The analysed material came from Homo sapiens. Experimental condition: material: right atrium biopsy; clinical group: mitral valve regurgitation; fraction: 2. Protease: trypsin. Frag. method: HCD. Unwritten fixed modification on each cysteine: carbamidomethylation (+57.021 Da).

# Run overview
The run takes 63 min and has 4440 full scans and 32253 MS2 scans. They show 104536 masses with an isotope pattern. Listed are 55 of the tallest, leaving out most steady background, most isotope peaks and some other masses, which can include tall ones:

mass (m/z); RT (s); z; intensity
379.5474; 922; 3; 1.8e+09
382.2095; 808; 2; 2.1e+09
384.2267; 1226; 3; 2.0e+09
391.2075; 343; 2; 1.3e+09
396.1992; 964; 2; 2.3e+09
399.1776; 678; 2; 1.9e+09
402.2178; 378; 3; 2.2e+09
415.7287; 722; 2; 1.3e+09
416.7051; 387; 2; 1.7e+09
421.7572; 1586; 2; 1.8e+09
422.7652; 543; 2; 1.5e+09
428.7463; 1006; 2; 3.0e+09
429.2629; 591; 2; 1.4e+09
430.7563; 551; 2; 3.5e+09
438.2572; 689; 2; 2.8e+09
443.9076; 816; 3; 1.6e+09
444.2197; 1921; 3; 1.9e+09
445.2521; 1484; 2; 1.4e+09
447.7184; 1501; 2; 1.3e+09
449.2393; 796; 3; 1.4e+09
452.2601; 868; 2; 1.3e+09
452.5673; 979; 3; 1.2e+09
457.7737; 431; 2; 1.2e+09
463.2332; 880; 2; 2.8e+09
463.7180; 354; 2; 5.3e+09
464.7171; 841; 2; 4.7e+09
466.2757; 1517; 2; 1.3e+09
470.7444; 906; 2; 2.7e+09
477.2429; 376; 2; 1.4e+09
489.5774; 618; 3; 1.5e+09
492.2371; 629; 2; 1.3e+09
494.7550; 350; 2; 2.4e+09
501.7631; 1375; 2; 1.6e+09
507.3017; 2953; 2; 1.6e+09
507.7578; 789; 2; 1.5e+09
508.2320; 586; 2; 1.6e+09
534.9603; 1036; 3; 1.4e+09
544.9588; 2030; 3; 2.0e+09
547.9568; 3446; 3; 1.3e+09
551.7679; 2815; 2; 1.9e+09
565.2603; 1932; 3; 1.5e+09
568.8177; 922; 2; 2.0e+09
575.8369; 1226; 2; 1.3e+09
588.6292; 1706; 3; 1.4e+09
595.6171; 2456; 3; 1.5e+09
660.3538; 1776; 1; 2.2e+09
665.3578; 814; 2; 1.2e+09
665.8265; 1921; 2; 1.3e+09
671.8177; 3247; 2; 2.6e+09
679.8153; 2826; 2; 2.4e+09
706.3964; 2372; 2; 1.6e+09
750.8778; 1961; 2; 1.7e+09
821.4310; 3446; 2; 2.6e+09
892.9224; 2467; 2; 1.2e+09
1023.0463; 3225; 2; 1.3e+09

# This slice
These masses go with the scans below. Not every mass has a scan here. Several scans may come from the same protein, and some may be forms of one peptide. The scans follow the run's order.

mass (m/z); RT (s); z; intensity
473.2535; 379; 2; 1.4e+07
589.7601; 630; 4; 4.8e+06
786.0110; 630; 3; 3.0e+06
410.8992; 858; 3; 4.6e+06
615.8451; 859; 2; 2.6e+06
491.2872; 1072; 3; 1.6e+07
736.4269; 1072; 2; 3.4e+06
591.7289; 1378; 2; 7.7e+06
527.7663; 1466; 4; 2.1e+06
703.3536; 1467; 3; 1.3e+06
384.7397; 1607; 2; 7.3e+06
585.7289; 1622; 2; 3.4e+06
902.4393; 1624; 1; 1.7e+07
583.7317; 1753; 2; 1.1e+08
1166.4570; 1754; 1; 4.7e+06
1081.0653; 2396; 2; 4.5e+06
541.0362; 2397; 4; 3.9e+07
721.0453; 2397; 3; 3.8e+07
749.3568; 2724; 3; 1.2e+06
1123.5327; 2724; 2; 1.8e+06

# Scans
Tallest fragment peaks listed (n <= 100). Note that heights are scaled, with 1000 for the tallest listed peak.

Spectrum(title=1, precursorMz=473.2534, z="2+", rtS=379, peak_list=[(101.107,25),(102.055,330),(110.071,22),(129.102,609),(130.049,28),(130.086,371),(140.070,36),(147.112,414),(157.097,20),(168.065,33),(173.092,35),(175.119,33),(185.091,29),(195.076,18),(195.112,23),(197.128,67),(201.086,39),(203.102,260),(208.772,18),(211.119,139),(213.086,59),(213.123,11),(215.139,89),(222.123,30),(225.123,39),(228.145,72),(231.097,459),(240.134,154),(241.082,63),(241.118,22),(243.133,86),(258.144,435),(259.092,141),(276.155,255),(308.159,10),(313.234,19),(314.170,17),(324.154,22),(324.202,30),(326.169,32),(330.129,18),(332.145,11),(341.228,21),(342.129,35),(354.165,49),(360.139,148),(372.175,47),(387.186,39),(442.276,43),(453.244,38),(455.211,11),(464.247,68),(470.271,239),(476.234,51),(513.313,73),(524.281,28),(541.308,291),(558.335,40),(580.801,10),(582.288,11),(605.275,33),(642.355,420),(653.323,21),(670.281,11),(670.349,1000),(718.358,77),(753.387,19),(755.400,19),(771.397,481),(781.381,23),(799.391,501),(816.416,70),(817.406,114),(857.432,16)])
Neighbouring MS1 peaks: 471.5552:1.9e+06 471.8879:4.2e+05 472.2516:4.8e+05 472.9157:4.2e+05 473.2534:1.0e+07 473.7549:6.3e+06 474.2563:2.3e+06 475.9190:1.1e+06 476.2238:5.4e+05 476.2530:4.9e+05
ID: ARIEAEEK
Reliability: 99%
Close rivals: -
Protein: Caldesmon (CALD1, Q05682)
Annotated peaks: 101.107 -> immonium K | 102.055 -> immonium E | 129.102 -> y1-H2O | 130.086 -> y1-NH3 | 147.112 -> y1 | 173.092 -> int(EA-CO) | 201.086 -> int(EA) | 211.119 -> b2-NH3 | 215.139 -> int(IE-CO) | 225.123 -> int(IE-H2O) | 228.145 -> b2 | 231.097 -> int(EE-CO) | 241.082 -> int(EE-H2O) | 243.133 -> int(IE) | 258.144 -> y2-H2O | 259.092 -> int(EE) | 276.155 -> y2 | 313.234 -> a3 | 314.170 -> int(IEA) | 324.202 -> b3-NH3 | 330.129 -> int(EAE) | 341.228 -> b3 | 387.186 -> y3-H2O | 442.276 -> a4 | 453.244 -> b4-NH3 | 464.247 -> precursor-H2O++ | 470.271 -> b4 | 476.234 -> y4 | 513.313 -> a5 | 524.281 -> b5-NH3 | 541.308 -> b5 | 605.275 -> y5 | 642.355 -> a6 | 653.323 -> b6-NH3 | 670.349 -> b6 | 718.358 -> y6 | 771.397 -> a7 | 781.381 -> b7-H2O | 799.391 -> b7 | 857.432 -> y7-NH3

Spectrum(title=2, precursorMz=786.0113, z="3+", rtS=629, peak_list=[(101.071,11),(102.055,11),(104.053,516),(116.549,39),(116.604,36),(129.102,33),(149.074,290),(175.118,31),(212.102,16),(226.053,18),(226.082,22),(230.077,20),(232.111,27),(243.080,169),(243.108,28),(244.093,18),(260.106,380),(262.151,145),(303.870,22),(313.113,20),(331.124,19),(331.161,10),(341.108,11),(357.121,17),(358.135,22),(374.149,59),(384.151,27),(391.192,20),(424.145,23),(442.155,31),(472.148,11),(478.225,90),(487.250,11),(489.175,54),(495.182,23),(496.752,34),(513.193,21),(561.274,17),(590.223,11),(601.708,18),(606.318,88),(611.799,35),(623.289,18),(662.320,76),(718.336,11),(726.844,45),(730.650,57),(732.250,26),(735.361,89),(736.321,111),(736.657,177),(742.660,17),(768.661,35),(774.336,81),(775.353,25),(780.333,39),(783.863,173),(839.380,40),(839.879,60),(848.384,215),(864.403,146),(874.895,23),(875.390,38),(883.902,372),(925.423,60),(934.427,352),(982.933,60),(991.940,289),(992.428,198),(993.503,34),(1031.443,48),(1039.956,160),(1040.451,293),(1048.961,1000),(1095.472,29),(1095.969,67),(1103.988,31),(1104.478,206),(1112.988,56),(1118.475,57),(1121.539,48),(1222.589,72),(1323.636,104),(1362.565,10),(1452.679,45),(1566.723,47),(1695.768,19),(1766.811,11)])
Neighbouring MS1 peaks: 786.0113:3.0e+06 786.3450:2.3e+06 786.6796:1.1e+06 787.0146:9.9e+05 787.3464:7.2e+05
ID: MQNDTAENETTEKEEKSESR
Reliability: 99%
Close rivals: -
Protein: Caldesmon (CALD1, Q05682)
Annotated peaks: 101.071 -> immonium Q | 102.055 -> immonium E | 104.053 -> immonium M | 175.118 -> y1 | 226.082 -> int(EN-H2O) | 230.077 -> int(ND) | 232.111 -> a2 | 243.080 -> b2-NH3 | 243.108 -> int(QN) | 244.093 -> int(EN) | 260.106 -> b2 | 262.151 -> y2 | 313.113 -> int(NDT-H2O) | 331.124 -> int(NDT) | 357.121 -> b3-NH3 | 358.135 -> int(QND) | 374.149 -> b3 | 391.192 -> y3 | 472.148 -> b4-NH3 | 478.225 -> y4 | 489.175 -> b4 | 496.752 -> y8++ | 561.274 -> y9++ | 590.223 -> b5 | 606.318 -> y5 | 611.799 -> y10++ | 662.320 -> y11++ | 718.336 -> y6-NH3 | 726.844 -> y12++ | 735.361 -> y6 | 775.353 -> y13-NH3++ | 780.333 -> precursor-NH3+++ | 783.863 -> y13++ | 839.380 -> y14-H2O++ | 839.879 -> y14-NH3++ | 848.384 -> y14++ | 864.403 -> y7 | 874.895 -> y15-H2O++ | 875.390 -> y15-NH3++ | 883.902 -> y15++ | 925.423 -> y16-H2O++ | 934.427 -> y16++ | 982.933 -> y17-H2O++ | 991.940 -> y17++ | 1039.956 -> y18-H2O++ | 1040.451 -> y18-NH3++ | 1048.961 -> y18++ | 1103.988 -> y19-H2O++ | 1104.478 -> y19-NH3++ | 1112.988 -> y19++ | 1121.539 -> y9 | 1222.589 -> y10 | 1323.636 -> y11 | 1452.679 -> y12 | 1566.723 -> y13 | 1695.768 -> y14 | 1766.811 -> y15

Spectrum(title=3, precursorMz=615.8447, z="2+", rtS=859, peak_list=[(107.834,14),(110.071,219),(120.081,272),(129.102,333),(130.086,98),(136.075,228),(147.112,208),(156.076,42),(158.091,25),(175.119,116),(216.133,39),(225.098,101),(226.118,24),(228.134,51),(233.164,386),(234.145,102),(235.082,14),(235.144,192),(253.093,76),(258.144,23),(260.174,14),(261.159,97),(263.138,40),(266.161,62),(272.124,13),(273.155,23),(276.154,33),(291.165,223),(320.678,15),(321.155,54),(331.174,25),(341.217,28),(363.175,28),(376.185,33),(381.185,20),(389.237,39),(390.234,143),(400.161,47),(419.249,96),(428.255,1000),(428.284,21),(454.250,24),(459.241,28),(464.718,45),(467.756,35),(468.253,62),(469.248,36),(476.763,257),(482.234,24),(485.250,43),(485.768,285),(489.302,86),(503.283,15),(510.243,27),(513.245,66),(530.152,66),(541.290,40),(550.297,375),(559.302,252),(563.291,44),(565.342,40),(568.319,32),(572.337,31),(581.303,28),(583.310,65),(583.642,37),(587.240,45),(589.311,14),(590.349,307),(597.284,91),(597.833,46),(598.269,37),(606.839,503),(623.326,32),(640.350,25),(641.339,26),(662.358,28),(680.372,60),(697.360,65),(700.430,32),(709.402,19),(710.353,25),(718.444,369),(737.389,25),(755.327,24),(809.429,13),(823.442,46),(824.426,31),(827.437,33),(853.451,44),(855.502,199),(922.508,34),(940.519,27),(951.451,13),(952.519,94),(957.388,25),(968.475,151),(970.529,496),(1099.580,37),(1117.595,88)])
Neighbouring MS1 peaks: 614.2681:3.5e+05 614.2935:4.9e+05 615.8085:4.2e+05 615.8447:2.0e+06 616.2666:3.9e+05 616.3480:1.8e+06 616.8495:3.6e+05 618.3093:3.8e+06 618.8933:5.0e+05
ID: IFN[Deamidated]HKTVVGSK
Reliability: 99%
Close rivals: -
Protein: Target of Nesh-SH3 (ABI3BP, Q7Z7G0)
Annotated peaks: 110.071 -> immonium H | 120.081 -> immonium F | 129.102 -> y1-H2O | 130.086 -> y1-NH3 | 147.112 -> y1 | 216.133 -> y2-H2O | 225.098 -> int(N[Deamidated]H-CO) | 233.164 -> a2 | 234.145 -> y2 | 253.093 -> int(N[Deamidated]H) | 261.159 -> b2 | 266.161 -> int(HK) | 273.155 -> y3-H2O | 291.165 -> y3 | 376.185 -> b3 | 381.185 -> int(N[Deamidated]HK) | 390.234 -> y4 | 400.161 -> int(FN[Deamidated]H) | 419.249 -> y8-H2O++ | 428.255 -> y8++ | 428.284 -> int(KTVV) | 476.763 -> y9-H2O++ | 482.234 -> int(N[Deamidated]HKT) | 485.250 -> a4 | 485.768 -> y9++ | 489.302 -> y5 | 513.245 -> b4 | 550.297 -> y10-H2O++ | 559.302 -> y10++ | 572.337 -> y6-H2O | 590.349 -> y6 | 606.839 -> precursor-H2O++ | 623.326 -> b5-H2O | 641.339 -> b5 | 700.430 -> y7-H2O | 718.444 -> y7 | 823.442 -> b7-H2O | 824.426 -> b7-NH3 | 855.502 -> y8 | 922.508 -> b8-H2O | 940.519 -> b8 | 952.519 -> y9-H2O | 970.529 -> y9 | 1099.580 -> y10-H2O | 1117.595 -> y10

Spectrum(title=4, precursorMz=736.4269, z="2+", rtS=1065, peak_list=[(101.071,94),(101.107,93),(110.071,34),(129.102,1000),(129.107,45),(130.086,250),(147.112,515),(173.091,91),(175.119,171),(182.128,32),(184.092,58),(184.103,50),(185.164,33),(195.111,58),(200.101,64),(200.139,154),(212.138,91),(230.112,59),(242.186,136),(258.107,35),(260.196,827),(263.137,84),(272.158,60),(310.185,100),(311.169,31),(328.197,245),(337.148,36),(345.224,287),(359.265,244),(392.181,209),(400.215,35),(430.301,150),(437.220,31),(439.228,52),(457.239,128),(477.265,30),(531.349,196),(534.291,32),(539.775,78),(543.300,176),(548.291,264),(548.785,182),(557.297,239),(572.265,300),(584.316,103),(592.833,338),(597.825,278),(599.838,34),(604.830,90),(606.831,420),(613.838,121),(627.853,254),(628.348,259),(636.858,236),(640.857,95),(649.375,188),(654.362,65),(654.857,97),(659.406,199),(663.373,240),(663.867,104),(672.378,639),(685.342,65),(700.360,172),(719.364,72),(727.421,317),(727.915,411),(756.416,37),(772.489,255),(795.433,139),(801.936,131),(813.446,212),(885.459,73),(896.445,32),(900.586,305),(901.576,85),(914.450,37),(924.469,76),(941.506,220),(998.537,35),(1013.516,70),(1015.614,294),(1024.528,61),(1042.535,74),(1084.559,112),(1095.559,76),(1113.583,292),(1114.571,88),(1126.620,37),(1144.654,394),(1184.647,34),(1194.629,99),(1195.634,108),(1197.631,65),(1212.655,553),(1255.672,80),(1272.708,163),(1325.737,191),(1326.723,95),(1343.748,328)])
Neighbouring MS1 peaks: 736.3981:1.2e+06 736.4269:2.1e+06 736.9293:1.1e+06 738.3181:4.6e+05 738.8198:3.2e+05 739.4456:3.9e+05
ID: KAQEDKLQTAVLK
Reliability: 99%
Close rivals: -
Protein: Caldesmon (CALD1, Q05682)
Annotated peaks: 101.071 -> immonium Q | 101.107 -> a1 | 129.102 -> y1-H2O | 130.086 -> y1-NH3 | 147.112 -> y1 | 173.091 -> int(TA) | 182.128 -> b2-H2O | 200.101 -> int(AQ) | 200.139 -> b2 | 230.112 -> int(QT) | 242.186 -> y2-H2O | 258.107 -> int(QE) | 260.196 -> y2 | 272.158 -> int(TAV) | 310.185 -> b3-H2O | 311.169 -> b3-NH3 | 328.197 -> b3 | 359.265 -> y3 | 400.215 -> int(QTAV) | 430.301 -> y4 | 439.228 -> b4-H2O | 457.239 -> b4 | 531.349 -> y5 | 548.291 -> b10-H2O++ | 548.785 -> b10-NH3++ | 557.297 -> b10++ | 572.265 -> b5 | 597.825 -> b11-H2O++ | 606.831 -> b11++ | 627.853 -> y11-H2O++ | 628.348 -> y11-NH3++ | 636.858 -> y11++ | 654.362 -> b12-H2O++ | 654.857 -> b12-NH3++ | 659.406 -> y6 | 663.373 -> b12++ | 663.867 -> y12-NH3++ | 672.378 -> y12++ | 700.360 -> b6 | 727.421 -> precursor-H2O++ | 727.915 -> precursor-NH3++ | 772.489 -> y7 | 795.433 -> b7-H2O | 813.446 -> b7 | 900.586 -> y8 | 924.469 -> b8-NH3 | 941.506 -> b8 | 1015.614 -> y9 | 1113.583 -> b10 | 1144.654 -> y10 | 1195.634 -> b11-NH3 | 1212.655 -> b11 | 1272.708 -> y11 | 1325.737 -> b12 | 1326.723 -> y12-NH3 | 1343.748 -> y12

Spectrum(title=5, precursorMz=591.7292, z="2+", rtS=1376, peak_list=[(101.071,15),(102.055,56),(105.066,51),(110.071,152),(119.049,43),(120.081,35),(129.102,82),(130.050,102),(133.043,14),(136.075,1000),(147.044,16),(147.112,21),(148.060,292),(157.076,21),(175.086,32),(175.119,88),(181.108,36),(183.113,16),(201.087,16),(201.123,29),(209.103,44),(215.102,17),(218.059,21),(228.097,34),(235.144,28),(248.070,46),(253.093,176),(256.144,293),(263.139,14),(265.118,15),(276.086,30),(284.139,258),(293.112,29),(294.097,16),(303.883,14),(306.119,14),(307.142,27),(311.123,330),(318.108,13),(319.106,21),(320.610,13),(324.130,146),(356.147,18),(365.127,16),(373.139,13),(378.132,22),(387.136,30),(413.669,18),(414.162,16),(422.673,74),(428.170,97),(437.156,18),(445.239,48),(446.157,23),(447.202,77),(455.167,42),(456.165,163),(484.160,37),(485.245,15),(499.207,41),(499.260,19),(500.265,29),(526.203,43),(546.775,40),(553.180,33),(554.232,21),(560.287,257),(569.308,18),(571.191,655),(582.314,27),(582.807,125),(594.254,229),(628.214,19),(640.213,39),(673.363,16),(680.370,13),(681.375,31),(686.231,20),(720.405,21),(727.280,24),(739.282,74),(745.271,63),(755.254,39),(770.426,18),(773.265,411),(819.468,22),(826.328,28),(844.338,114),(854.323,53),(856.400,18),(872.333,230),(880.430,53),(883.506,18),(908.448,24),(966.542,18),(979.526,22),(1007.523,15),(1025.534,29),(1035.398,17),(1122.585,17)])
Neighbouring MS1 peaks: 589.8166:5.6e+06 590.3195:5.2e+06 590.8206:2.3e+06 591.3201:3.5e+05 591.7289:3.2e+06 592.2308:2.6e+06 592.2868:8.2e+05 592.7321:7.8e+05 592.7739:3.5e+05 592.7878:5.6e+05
ID: SCAHDW[Oxidation]VYE
Reliability: 75%
Close rivals: -
Protein: Isoform 3 of Nucleoside diphosphate kinase B (NME2, P22392-2) (or a close relative), if the peptide is right
Annotated peaks: 102.055 -> immonium E | 110.071 -> immonium H | 130.050 -> y1-H2O | 133.043 -> immonium C(cam) | 136.075 -> immonium Y | 148.060 -> y1 | 181.108 -> int(AH-CO) | 209.103 -> int(AH) | 235.144 -> int(VY-CO) | 248.070 -> b2 | 253.093 -> int(HD) | 263.139 -> int(VY) | 293.112 -> y2-H2O | 311.123 -> y2 | 318.108 -> int(DW[Oxidation]) | 319.106 -> b3 | 324.130 -> int(AHD) | 378.132 -> b6-H2O++ | 387.136 -> b6++ | 428.170 -> a4 | 455.167 -> int(HDW[Oxidation]) | 456.165 -> b4 | 484.160 -> int(CAHD) | 526.203 -> int(AHDW[Oxidation]) | 553.180 -> b5-H2O | 554.232 -> int(HDW[Oxidation]V) | 571.191 -> b5 | 594.254 -> y4-H2O | 745.271 -> a6 | 755.254 -> b6-H2O | 773.265 -> b6 | 844.338 -> a7 | 854.323 -> b7-H2O | 872.333 -> b7 | 1035.398 -> b8

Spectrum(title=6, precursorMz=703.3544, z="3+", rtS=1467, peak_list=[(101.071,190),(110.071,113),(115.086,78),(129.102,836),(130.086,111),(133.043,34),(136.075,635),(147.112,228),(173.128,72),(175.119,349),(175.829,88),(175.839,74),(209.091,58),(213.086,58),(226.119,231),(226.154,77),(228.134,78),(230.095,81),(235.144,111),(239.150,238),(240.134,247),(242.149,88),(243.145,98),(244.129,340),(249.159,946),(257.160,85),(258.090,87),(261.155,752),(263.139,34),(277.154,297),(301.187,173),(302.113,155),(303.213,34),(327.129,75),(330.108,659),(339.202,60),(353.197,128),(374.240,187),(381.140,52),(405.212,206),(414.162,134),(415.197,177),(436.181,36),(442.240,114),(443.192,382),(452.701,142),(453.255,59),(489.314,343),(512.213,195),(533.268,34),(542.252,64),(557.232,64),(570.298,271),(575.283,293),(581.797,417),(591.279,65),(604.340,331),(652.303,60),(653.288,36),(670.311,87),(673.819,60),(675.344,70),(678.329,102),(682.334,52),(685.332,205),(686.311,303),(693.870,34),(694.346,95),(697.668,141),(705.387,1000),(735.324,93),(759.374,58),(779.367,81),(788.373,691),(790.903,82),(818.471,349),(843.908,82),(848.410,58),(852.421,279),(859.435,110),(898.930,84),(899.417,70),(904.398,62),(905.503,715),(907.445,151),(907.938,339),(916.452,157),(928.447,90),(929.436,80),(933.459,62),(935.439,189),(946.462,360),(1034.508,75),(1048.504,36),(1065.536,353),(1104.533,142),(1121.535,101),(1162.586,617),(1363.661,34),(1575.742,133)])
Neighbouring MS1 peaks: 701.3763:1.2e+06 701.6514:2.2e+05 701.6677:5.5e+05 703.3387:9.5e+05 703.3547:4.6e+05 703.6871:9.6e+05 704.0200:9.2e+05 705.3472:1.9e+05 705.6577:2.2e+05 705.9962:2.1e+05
ID: YIQKPDNSPCSITDSVKR
Reliability: 99%
Close rivals: -
Protein: Target of Nesh-SH3 (ABI3BP, Q7Z7G0)
Annotated peaks: 101.071 -> immonium Q | 133.043 -> immonium C(cam) | 136.075 -> immonium Y | 175.119 -> y1 | 213.086 -> int(PD) | 226.154 -> int(KP) | 230.095 -> int(PC-CO) | 242.149 -> int(IQ) | 249.159 -> a2 | 257.160 -> int(QK) | 258.090 -> int(PC) | 277.154 -> b2 | 303.213 -> y2 | 327.129 -> int(PDN) | 353.197 -> y6++ | 405.212 -> b3 | 414.162 -> int(PDNS) | 453.255 -> y8++ | 489.314 -> y4 | 533.268 -> y9++ | 581.797 -> y10++ | 604.340 -> y5 | 673.819 -> y12-NH3++ | 682.334 -> y12++ | 705.387 -> y6 | 779.367 -> y14-H2O++ | 788.373 -> y14++ | 818.471 -> y7 | 843.908 -> y15-NH3++ | 852.421 -> y15++ | 859.435 -> b7 | 905.503 -> y8 | 907.445 -> y16-H2O++ | 907.938 -> y16-NH3++ | 916.452 -> y16++ | 928.447 -> b8-H2O | 929.436 -> b8-NH3 | 946.462 -> b8 | 1048.504 -> y9-NH3 | 1065.536 -> y9 | 1162.586 -> y10 | 1363.661 -> y12 | 1575.742 -> y14

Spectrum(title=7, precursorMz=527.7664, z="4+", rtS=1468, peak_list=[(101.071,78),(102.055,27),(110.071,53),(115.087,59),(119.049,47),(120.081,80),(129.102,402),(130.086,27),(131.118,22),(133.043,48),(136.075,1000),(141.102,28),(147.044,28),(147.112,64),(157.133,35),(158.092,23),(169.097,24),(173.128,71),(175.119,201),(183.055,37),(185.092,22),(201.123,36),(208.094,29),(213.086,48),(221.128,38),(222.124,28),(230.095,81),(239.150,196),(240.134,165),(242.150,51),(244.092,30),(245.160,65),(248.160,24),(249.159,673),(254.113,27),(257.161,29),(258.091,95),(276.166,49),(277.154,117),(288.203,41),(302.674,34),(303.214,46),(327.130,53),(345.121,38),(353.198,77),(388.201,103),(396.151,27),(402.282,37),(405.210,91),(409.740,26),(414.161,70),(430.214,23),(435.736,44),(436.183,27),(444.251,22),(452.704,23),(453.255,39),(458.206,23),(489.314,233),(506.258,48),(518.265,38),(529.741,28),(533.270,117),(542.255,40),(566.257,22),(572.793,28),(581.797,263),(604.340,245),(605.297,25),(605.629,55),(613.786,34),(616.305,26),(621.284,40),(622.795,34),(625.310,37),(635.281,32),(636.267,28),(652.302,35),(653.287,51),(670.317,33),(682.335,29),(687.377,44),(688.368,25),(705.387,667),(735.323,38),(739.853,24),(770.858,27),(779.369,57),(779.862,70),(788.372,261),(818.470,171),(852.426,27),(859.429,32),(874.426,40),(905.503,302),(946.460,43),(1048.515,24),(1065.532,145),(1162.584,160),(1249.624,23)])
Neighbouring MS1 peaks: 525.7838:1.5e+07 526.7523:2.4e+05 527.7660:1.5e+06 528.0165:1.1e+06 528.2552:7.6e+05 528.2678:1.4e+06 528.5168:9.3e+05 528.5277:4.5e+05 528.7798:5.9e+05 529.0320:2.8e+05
Same neutral mass as scan 6, in a different charge state and at about the same time. The peaks in common include that scan's y8++, y9, y9++, y10, y10++, y12++, y14++ and y15++.
ID: YIQKPDNSPCSITDSVKR
Reliability: 99%
Close rivals: -
Protein: Target of Nesh-SH3 (ABI3BP, Q7Z7G0)
Annotated peaks: 101.071 -> immonium Q | 133.043 -> immonium C(cam) | 136.075 -> immonium Y | 158.092 -> y1-NH3 | 173.128 -> int(SI-CO) | 175.119 -> y1 | 185.092 -> int(SP) | 201.123 -> int(SI) | 213.086 -> int(PD) | 230.095 -> int(PC-CO) | 242.150 -> int(IQ) | 245.160 -> y4++ | 249.159 -> a2 | 257.161 -> int(QK) | 258.091 -> int(PC) | 277.154 -> b2 | 302.674 -> y5++ | 303.214 -> y2 | 327.130 -> int(PDN) | 345.121 -> int(SPC) | 353.198 -> y6++ | 388.201 -> y10+++ | 402.282 -> y3 | 405.210 -> b3 | 409.740 -> y7++ | 414.161 -> int(PDNS) | 430.214 -> b7++ | 444.251 -> y8-H2O++ | 453.255 -> y8++ | 458.206 -> int(PCSI) | 489.314 -> y4 | 533.270 -> y9++ | 572.793 -> y10-H2O++ | 581.797 -> y10++ | 604.340 -> y5 | 616.305 -> y11-H2O++ | 625.310 -> y11++ | 682.335 -> y12++ | 687.377 -> y6-H2O | 688.368 -> y6-NH3 | 705.387 -> y6 | 739.853 -> y13++ | 779.369 -> y14-H2O++ | 779.862 -> y14-NH3++ | 788.372 -> y14++ | 818.470 -> y7 | 852.426 -> y15++ | 859.429 -> b7 | 905.503 -> y8 | 946.460 -> b8 | 1048.515 -> y9-NH3 | 1065.532 -> y9 | 1162.584 -> y10 | 1249.624 -> y11

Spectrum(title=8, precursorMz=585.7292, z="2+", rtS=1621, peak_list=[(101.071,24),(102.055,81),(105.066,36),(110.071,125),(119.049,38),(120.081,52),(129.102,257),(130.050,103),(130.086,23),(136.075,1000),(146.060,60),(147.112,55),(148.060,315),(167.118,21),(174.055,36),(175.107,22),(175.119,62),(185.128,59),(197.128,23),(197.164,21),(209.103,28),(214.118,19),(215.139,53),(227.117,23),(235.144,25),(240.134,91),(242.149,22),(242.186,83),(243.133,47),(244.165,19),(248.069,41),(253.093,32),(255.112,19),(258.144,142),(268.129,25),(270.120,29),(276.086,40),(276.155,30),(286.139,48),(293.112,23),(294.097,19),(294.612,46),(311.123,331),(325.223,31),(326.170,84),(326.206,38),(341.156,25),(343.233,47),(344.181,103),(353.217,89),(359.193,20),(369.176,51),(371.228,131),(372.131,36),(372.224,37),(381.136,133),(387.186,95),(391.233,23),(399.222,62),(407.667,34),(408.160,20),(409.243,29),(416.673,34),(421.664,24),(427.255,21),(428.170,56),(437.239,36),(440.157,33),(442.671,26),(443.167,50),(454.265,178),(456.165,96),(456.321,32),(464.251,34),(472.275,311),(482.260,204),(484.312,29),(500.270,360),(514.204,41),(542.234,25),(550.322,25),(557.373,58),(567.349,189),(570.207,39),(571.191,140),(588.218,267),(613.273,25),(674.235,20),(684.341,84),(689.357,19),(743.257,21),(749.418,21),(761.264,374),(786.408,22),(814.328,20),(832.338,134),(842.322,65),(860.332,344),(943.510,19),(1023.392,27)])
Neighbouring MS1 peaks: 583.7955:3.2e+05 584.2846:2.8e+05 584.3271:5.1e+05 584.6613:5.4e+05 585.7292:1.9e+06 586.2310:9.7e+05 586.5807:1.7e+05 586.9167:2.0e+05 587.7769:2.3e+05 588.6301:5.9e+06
ID: SCAHDW[Trp->Kynurenin]VYE
Reliability: 90%
Close rivals: -
Protein: Isoform 3 of Nucleoside diphosphate kinase B (NME2, P22392-2) (or a close relative)
Annotated peaks: 102.055 -> immonium E | 110.071 -> immonium H | 130.050 -> y1-H2O | 136.075 -> immonium Y | 148.060 -> y1 | 248.069 -> b2 | 293.112 -> y2-H2O | 311.123 -> y2 | 372.131 -> b6-H2O++ | 381.136 -> b6++ | 421.664 -> b7-H2O++ | 428.170 -> a4 | 443.167 -> int(HDW[Trp->Kynurenin]) | 456.165 -> b4 | 514.204 -> int(AHDW[Trp->Kynurenin]) | 542.234 -> int(HDW[Trp->Kynurenin]V) | 571.191 -> b5 | 743.257 -> b6-H2O | 761.264 -> b6 | 832.338 -> a7 | 842.322 -> b7-H2O | 860.332 -> b7 | 1023.392 -> b8

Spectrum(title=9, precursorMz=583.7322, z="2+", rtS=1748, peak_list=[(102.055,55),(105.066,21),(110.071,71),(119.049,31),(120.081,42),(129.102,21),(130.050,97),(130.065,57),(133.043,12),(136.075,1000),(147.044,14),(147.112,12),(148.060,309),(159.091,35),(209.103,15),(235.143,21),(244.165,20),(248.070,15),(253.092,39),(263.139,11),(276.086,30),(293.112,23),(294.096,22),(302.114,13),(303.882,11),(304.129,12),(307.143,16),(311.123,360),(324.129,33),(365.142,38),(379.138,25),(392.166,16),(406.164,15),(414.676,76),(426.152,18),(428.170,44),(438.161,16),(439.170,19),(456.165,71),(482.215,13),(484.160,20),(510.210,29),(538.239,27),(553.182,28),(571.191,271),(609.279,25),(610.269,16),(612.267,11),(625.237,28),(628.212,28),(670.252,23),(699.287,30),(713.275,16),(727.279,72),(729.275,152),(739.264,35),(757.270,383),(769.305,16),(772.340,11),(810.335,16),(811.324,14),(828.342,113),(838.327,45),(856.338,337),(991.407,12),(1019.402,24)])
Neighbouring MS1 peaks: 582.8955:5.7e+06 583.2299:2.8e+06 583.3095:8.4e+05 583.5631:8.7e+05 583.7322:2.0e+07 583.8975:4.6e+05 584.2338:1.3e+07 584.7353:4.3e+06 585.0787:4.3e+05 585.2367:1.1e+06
Against scan 8, this peptide measures about 3.99 Da lighter. Shared peaks include that scan's b2, b4, b5, y1 and y2. Moved by the same mass, divided by the ion's charge: that scan's b6 to 757.270, b6++ to 379.138, b7 to 856.338, b8 to 1019.402.
ID: SCAHDWVYE
Reliability: 99%
Close rivals: -
Protein: Isoform 3 of Nucleoside diphosphate kinase B (NME2, P22392-2) (or a close relative)
Annotated peaks: 102.055 -> immonium E | 110.071 -> immonium H | 130.050 -> y1-H2O | 133.043 -> immonium C(cam) | 136.075 -> immonium Y | 148.060 -> y1 | 159.091 -> immonium W | 209.103 -> int(AH) | 235.143 -> int(VY-CO) | 248.070 -> b2 | 253.092 -> int(HD) | 263.139 -> int(VY) | 293.112 -> y2-H2O | 302.114 -> int(DW) | 311.123 -> y2 | 324.129 -> int(AHD) | 379.138 -> b6++ | 428.170 -> a4 | 439.170 -> int(HDW) | 456.165 -> b4 | 484.160 -> int(CAHD) | 510.210 -> b8++ | 538.239 -> int(HDWV) | 553.182 -> b5-H2O | 571.191 -> b5 | 729.275 -> a6 | 739.264 -> b6-H2O | 757.270 -> b6 | 828.342 -> a7 | 838.327 -> b7-H2O | 856.338 -> b7 | 991.407 -> a8 | 1019.402 -> b8

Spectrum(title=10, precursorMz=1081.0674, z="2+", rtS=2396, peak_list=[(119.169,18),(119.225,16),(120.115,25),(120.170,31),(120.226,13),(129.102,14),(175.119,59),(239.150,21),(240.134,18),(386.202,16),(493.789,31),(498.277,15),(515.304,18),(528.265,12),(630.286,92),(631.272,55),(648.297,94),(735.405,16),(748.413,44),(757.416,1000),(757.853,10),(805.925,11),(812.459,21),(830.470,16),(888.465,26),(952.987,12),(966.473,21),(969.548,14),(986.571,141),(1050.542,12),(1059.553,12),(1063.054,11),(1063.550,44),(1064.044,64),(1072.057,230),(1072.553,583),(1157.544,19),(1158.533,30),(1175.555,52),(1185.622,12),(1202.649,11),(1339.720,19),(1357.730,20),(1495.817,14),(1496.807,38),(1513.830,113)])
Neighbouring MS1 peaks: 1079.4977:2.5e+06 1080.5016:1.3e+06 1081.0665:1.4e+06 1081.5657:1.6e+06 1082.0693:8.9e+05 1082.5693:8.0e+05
ID: QKEFDPTITDASLSLPSRR
Reliability: 90%
Close rivals: -
Protein: Caldesmon (CALD1, Q05682)
Annotated peaks: 175.119 -> y1 | 239.150 -> b2-H2O | 240.134 -> b2-NH3 | 386.202 -> b3 | 493.789 -> y9++ | 498.277 -> y4-NH3 | 515.304 -> y4 | 528.265 -> int(PTITD) | 630.286 -> b5-H2O | 631.272 -> b5-NH3 | 648.297 -> b5 | 748.413 -> y14-H2O++ | 757.416 -> y14++ | 805.925 -> y15-H2O++ | 888.465 -> y16++ | 952.987 -> y17++ | 969.548 -> y9-NH3 | 986.571 -> y9 | 1072.057 -> precursor-H2O++ | 1072.553 -> precursor-NH3++ | 1157.544 -> b10-H2O | 1158.533 -> b10-NH3 | 1175.555 -> b10 | 1185.622 -> y11-NH3 | 1202.649 -> y11 | 1495.817 -> y14-H2O | 1496.807 -> y14-NH3 | 1513.830 -> y14

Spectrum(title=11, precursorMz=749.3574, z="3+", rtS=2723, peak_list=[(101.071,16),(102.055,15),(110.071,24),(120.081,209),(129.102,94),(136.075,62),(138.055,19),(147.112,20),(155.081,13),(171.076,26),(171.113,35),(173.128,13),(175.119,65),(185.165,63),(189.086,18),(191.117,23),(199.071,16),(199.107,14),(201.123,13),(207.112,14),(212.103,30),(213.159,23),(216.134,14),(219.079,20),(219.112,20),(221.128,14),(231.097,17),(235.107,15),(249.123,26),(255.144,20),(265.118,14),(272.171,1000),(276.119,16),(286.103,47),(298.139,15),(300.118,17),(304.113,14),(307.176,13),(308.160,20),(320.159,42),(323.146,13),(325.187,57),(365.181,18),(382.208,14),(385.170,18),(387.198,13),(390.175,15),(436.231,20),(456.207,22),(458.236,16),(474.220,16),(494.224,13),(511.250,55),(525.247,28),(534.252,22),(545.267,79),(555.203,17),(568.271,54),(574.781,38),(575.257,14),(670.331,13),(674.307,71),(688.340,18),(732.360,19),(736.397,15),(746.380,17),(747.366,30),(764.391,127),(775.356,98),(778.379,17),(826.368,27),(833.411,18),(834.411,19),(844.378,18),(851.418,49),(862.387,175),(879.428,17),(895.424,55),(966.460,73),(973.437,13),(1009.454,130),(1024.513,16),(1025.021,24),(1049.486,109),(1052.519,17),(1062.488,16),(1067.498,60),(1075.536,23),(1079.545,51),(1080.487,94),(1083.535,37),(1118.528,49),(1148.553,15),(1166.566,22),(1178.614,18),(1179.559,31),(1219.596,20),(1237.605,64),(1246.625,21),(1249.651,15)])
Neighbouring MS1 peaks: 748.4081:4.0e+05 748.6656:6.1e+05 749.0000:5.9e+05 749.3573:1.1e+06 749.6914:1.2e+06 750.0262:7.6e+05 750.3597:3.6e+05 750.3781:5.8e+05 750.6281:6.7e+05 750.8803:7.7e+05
ID: NPLGEGPVSN[Deamidated]TVAFSTESADPR
Reliability: 98%
Close rivals: -
Protein: Target of Nesh-SH3 (ABI3BP, Q7Z7G0)
Annotated peaks: 102.055 -> immonium E | 120.081 -> immonium F | 155.081 -> int(GP) | 171.076 -> int(ST-H2O) | 171.113 -> int(LG) | 173.128 -> int(TV-CO) | 175.119 -> y1 | 189.086 -> int(ST) | 191.117 -> int(AF-CO) | 201.123 -> int(TV) | 207.112 -> int(FS-CO) | 212.103 -> b2 | 219.112 -> int(AF) | 231.097 -> int(TE) | 235.107 -> int(FS) | 255.144 -> y2-NH3 | 272.171 -> y2 | 286.103 -> int(SN[Deamidated]T-H2O) | 304.113 -> int(SN[Deamidated]T) | 307.176 -> b3-H2O | 308.160 -> b3-NH3 | 325.187 -> b3 | 365.181 -> b4-NH3 | 382.208 -> b4 | 387.198 -> y3 | 458.236 -> y4 | 494.224 -> b5-NH3 | 511.250 -> b5 | 545.267 -> y5 | 568.271 -> b6 | 674.307 -> y6 | 736.397 -> a8 | 746.380 -> b8-H2O | 747.366 -> b8-NH3 | 764.391 -> b8 | 775.356 -> y7 | 833.411 -> b9-H2O | 834.411 -> b9-H2O isotope | 844.378 -> y8-H2O | 851.418 -> b9 | 862.387 -> y8 | 1009.454 -> y9 | 1049.486 -> b11-H2O | 1062.488 -> y10-H2O | 1067.498 -> b11 | 1080.487 -> y10 | 1148.553 -> b12-H2O | 1166.566 -> b12 | 1179.559 -> y11 | 1219.596 -> b13-H2O | 1237.605 -> b13

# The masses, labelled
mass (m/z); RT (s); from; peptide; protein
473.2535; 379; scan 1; ARIEAEEK; CALD1
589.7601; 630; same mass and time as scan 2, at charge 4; MQNDTAENETTEKEEKSESR; CALD1
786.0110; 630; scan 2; MQNDTAENETTEKEEKSESR; CALD1
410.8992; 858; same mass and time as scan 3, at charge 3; IFN[Deamidated]HKTVVGSK; ABI3BP
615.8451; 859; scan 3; IFN[Deamidated]HKTVVGSK; ABI3BP
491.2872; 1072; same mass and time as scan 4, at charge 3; KAQEDKLQTAVLK; CALD1
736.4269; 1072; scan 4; KAQEDKLQTAVLK; CALD1
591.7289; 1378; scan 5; SCAHDW[Oxidation]VYE (uncertain); NME2 (or a close relative), if the peptide is right
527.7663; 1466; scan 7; YIQKPDNSPCSITDSVKR; ABI3BP
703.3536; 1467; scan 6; YIQKPDNSPCSITDSVKR; ABI3BP
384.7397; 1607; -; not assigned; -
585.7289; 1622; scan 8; SCAHDW[Trp->Kynurenin]VYE; NME2 (or a close relative)
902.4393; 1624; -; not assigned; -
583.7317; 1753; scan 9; SCAHDWVYE; NME2 (or a close relative)
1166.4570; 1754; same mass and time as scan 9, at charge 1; SCAHDWVYE; NME2 (or a close relative)
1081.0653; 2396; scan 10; QKEFDPTITDASLSLPSRR; CALD1
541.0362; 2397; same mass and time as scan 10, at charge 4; QKEFDPTITDASLSLPSRR; CALD1
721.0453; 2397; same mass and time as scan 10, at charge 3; QKEFDPTITDASLSLPSRR; CALD1
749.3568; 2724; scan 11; NPLGEGPVSN[Deamidated]TVAFSTESADPR; ABI3BP
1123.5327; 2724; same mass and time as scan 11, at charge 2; NPLGEGPVSN[Deamidated]TVAFSTESADPR; ABI3BP

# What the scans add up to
- Scans 1, 2, 4 and 10: 4 peptides of Caldesmon (CALD1, Q05682). These scans cover residues 118-156, 293-300 and 422-434 of its 793 residues.
- Scans 3, 6, 7 and 11: 3 peptides of Target of Nesh-SH3 (ABI3BP, Q7Z7G0). These scans cover residues 206-216, 798-815 and 908-929 of its 1068 residues.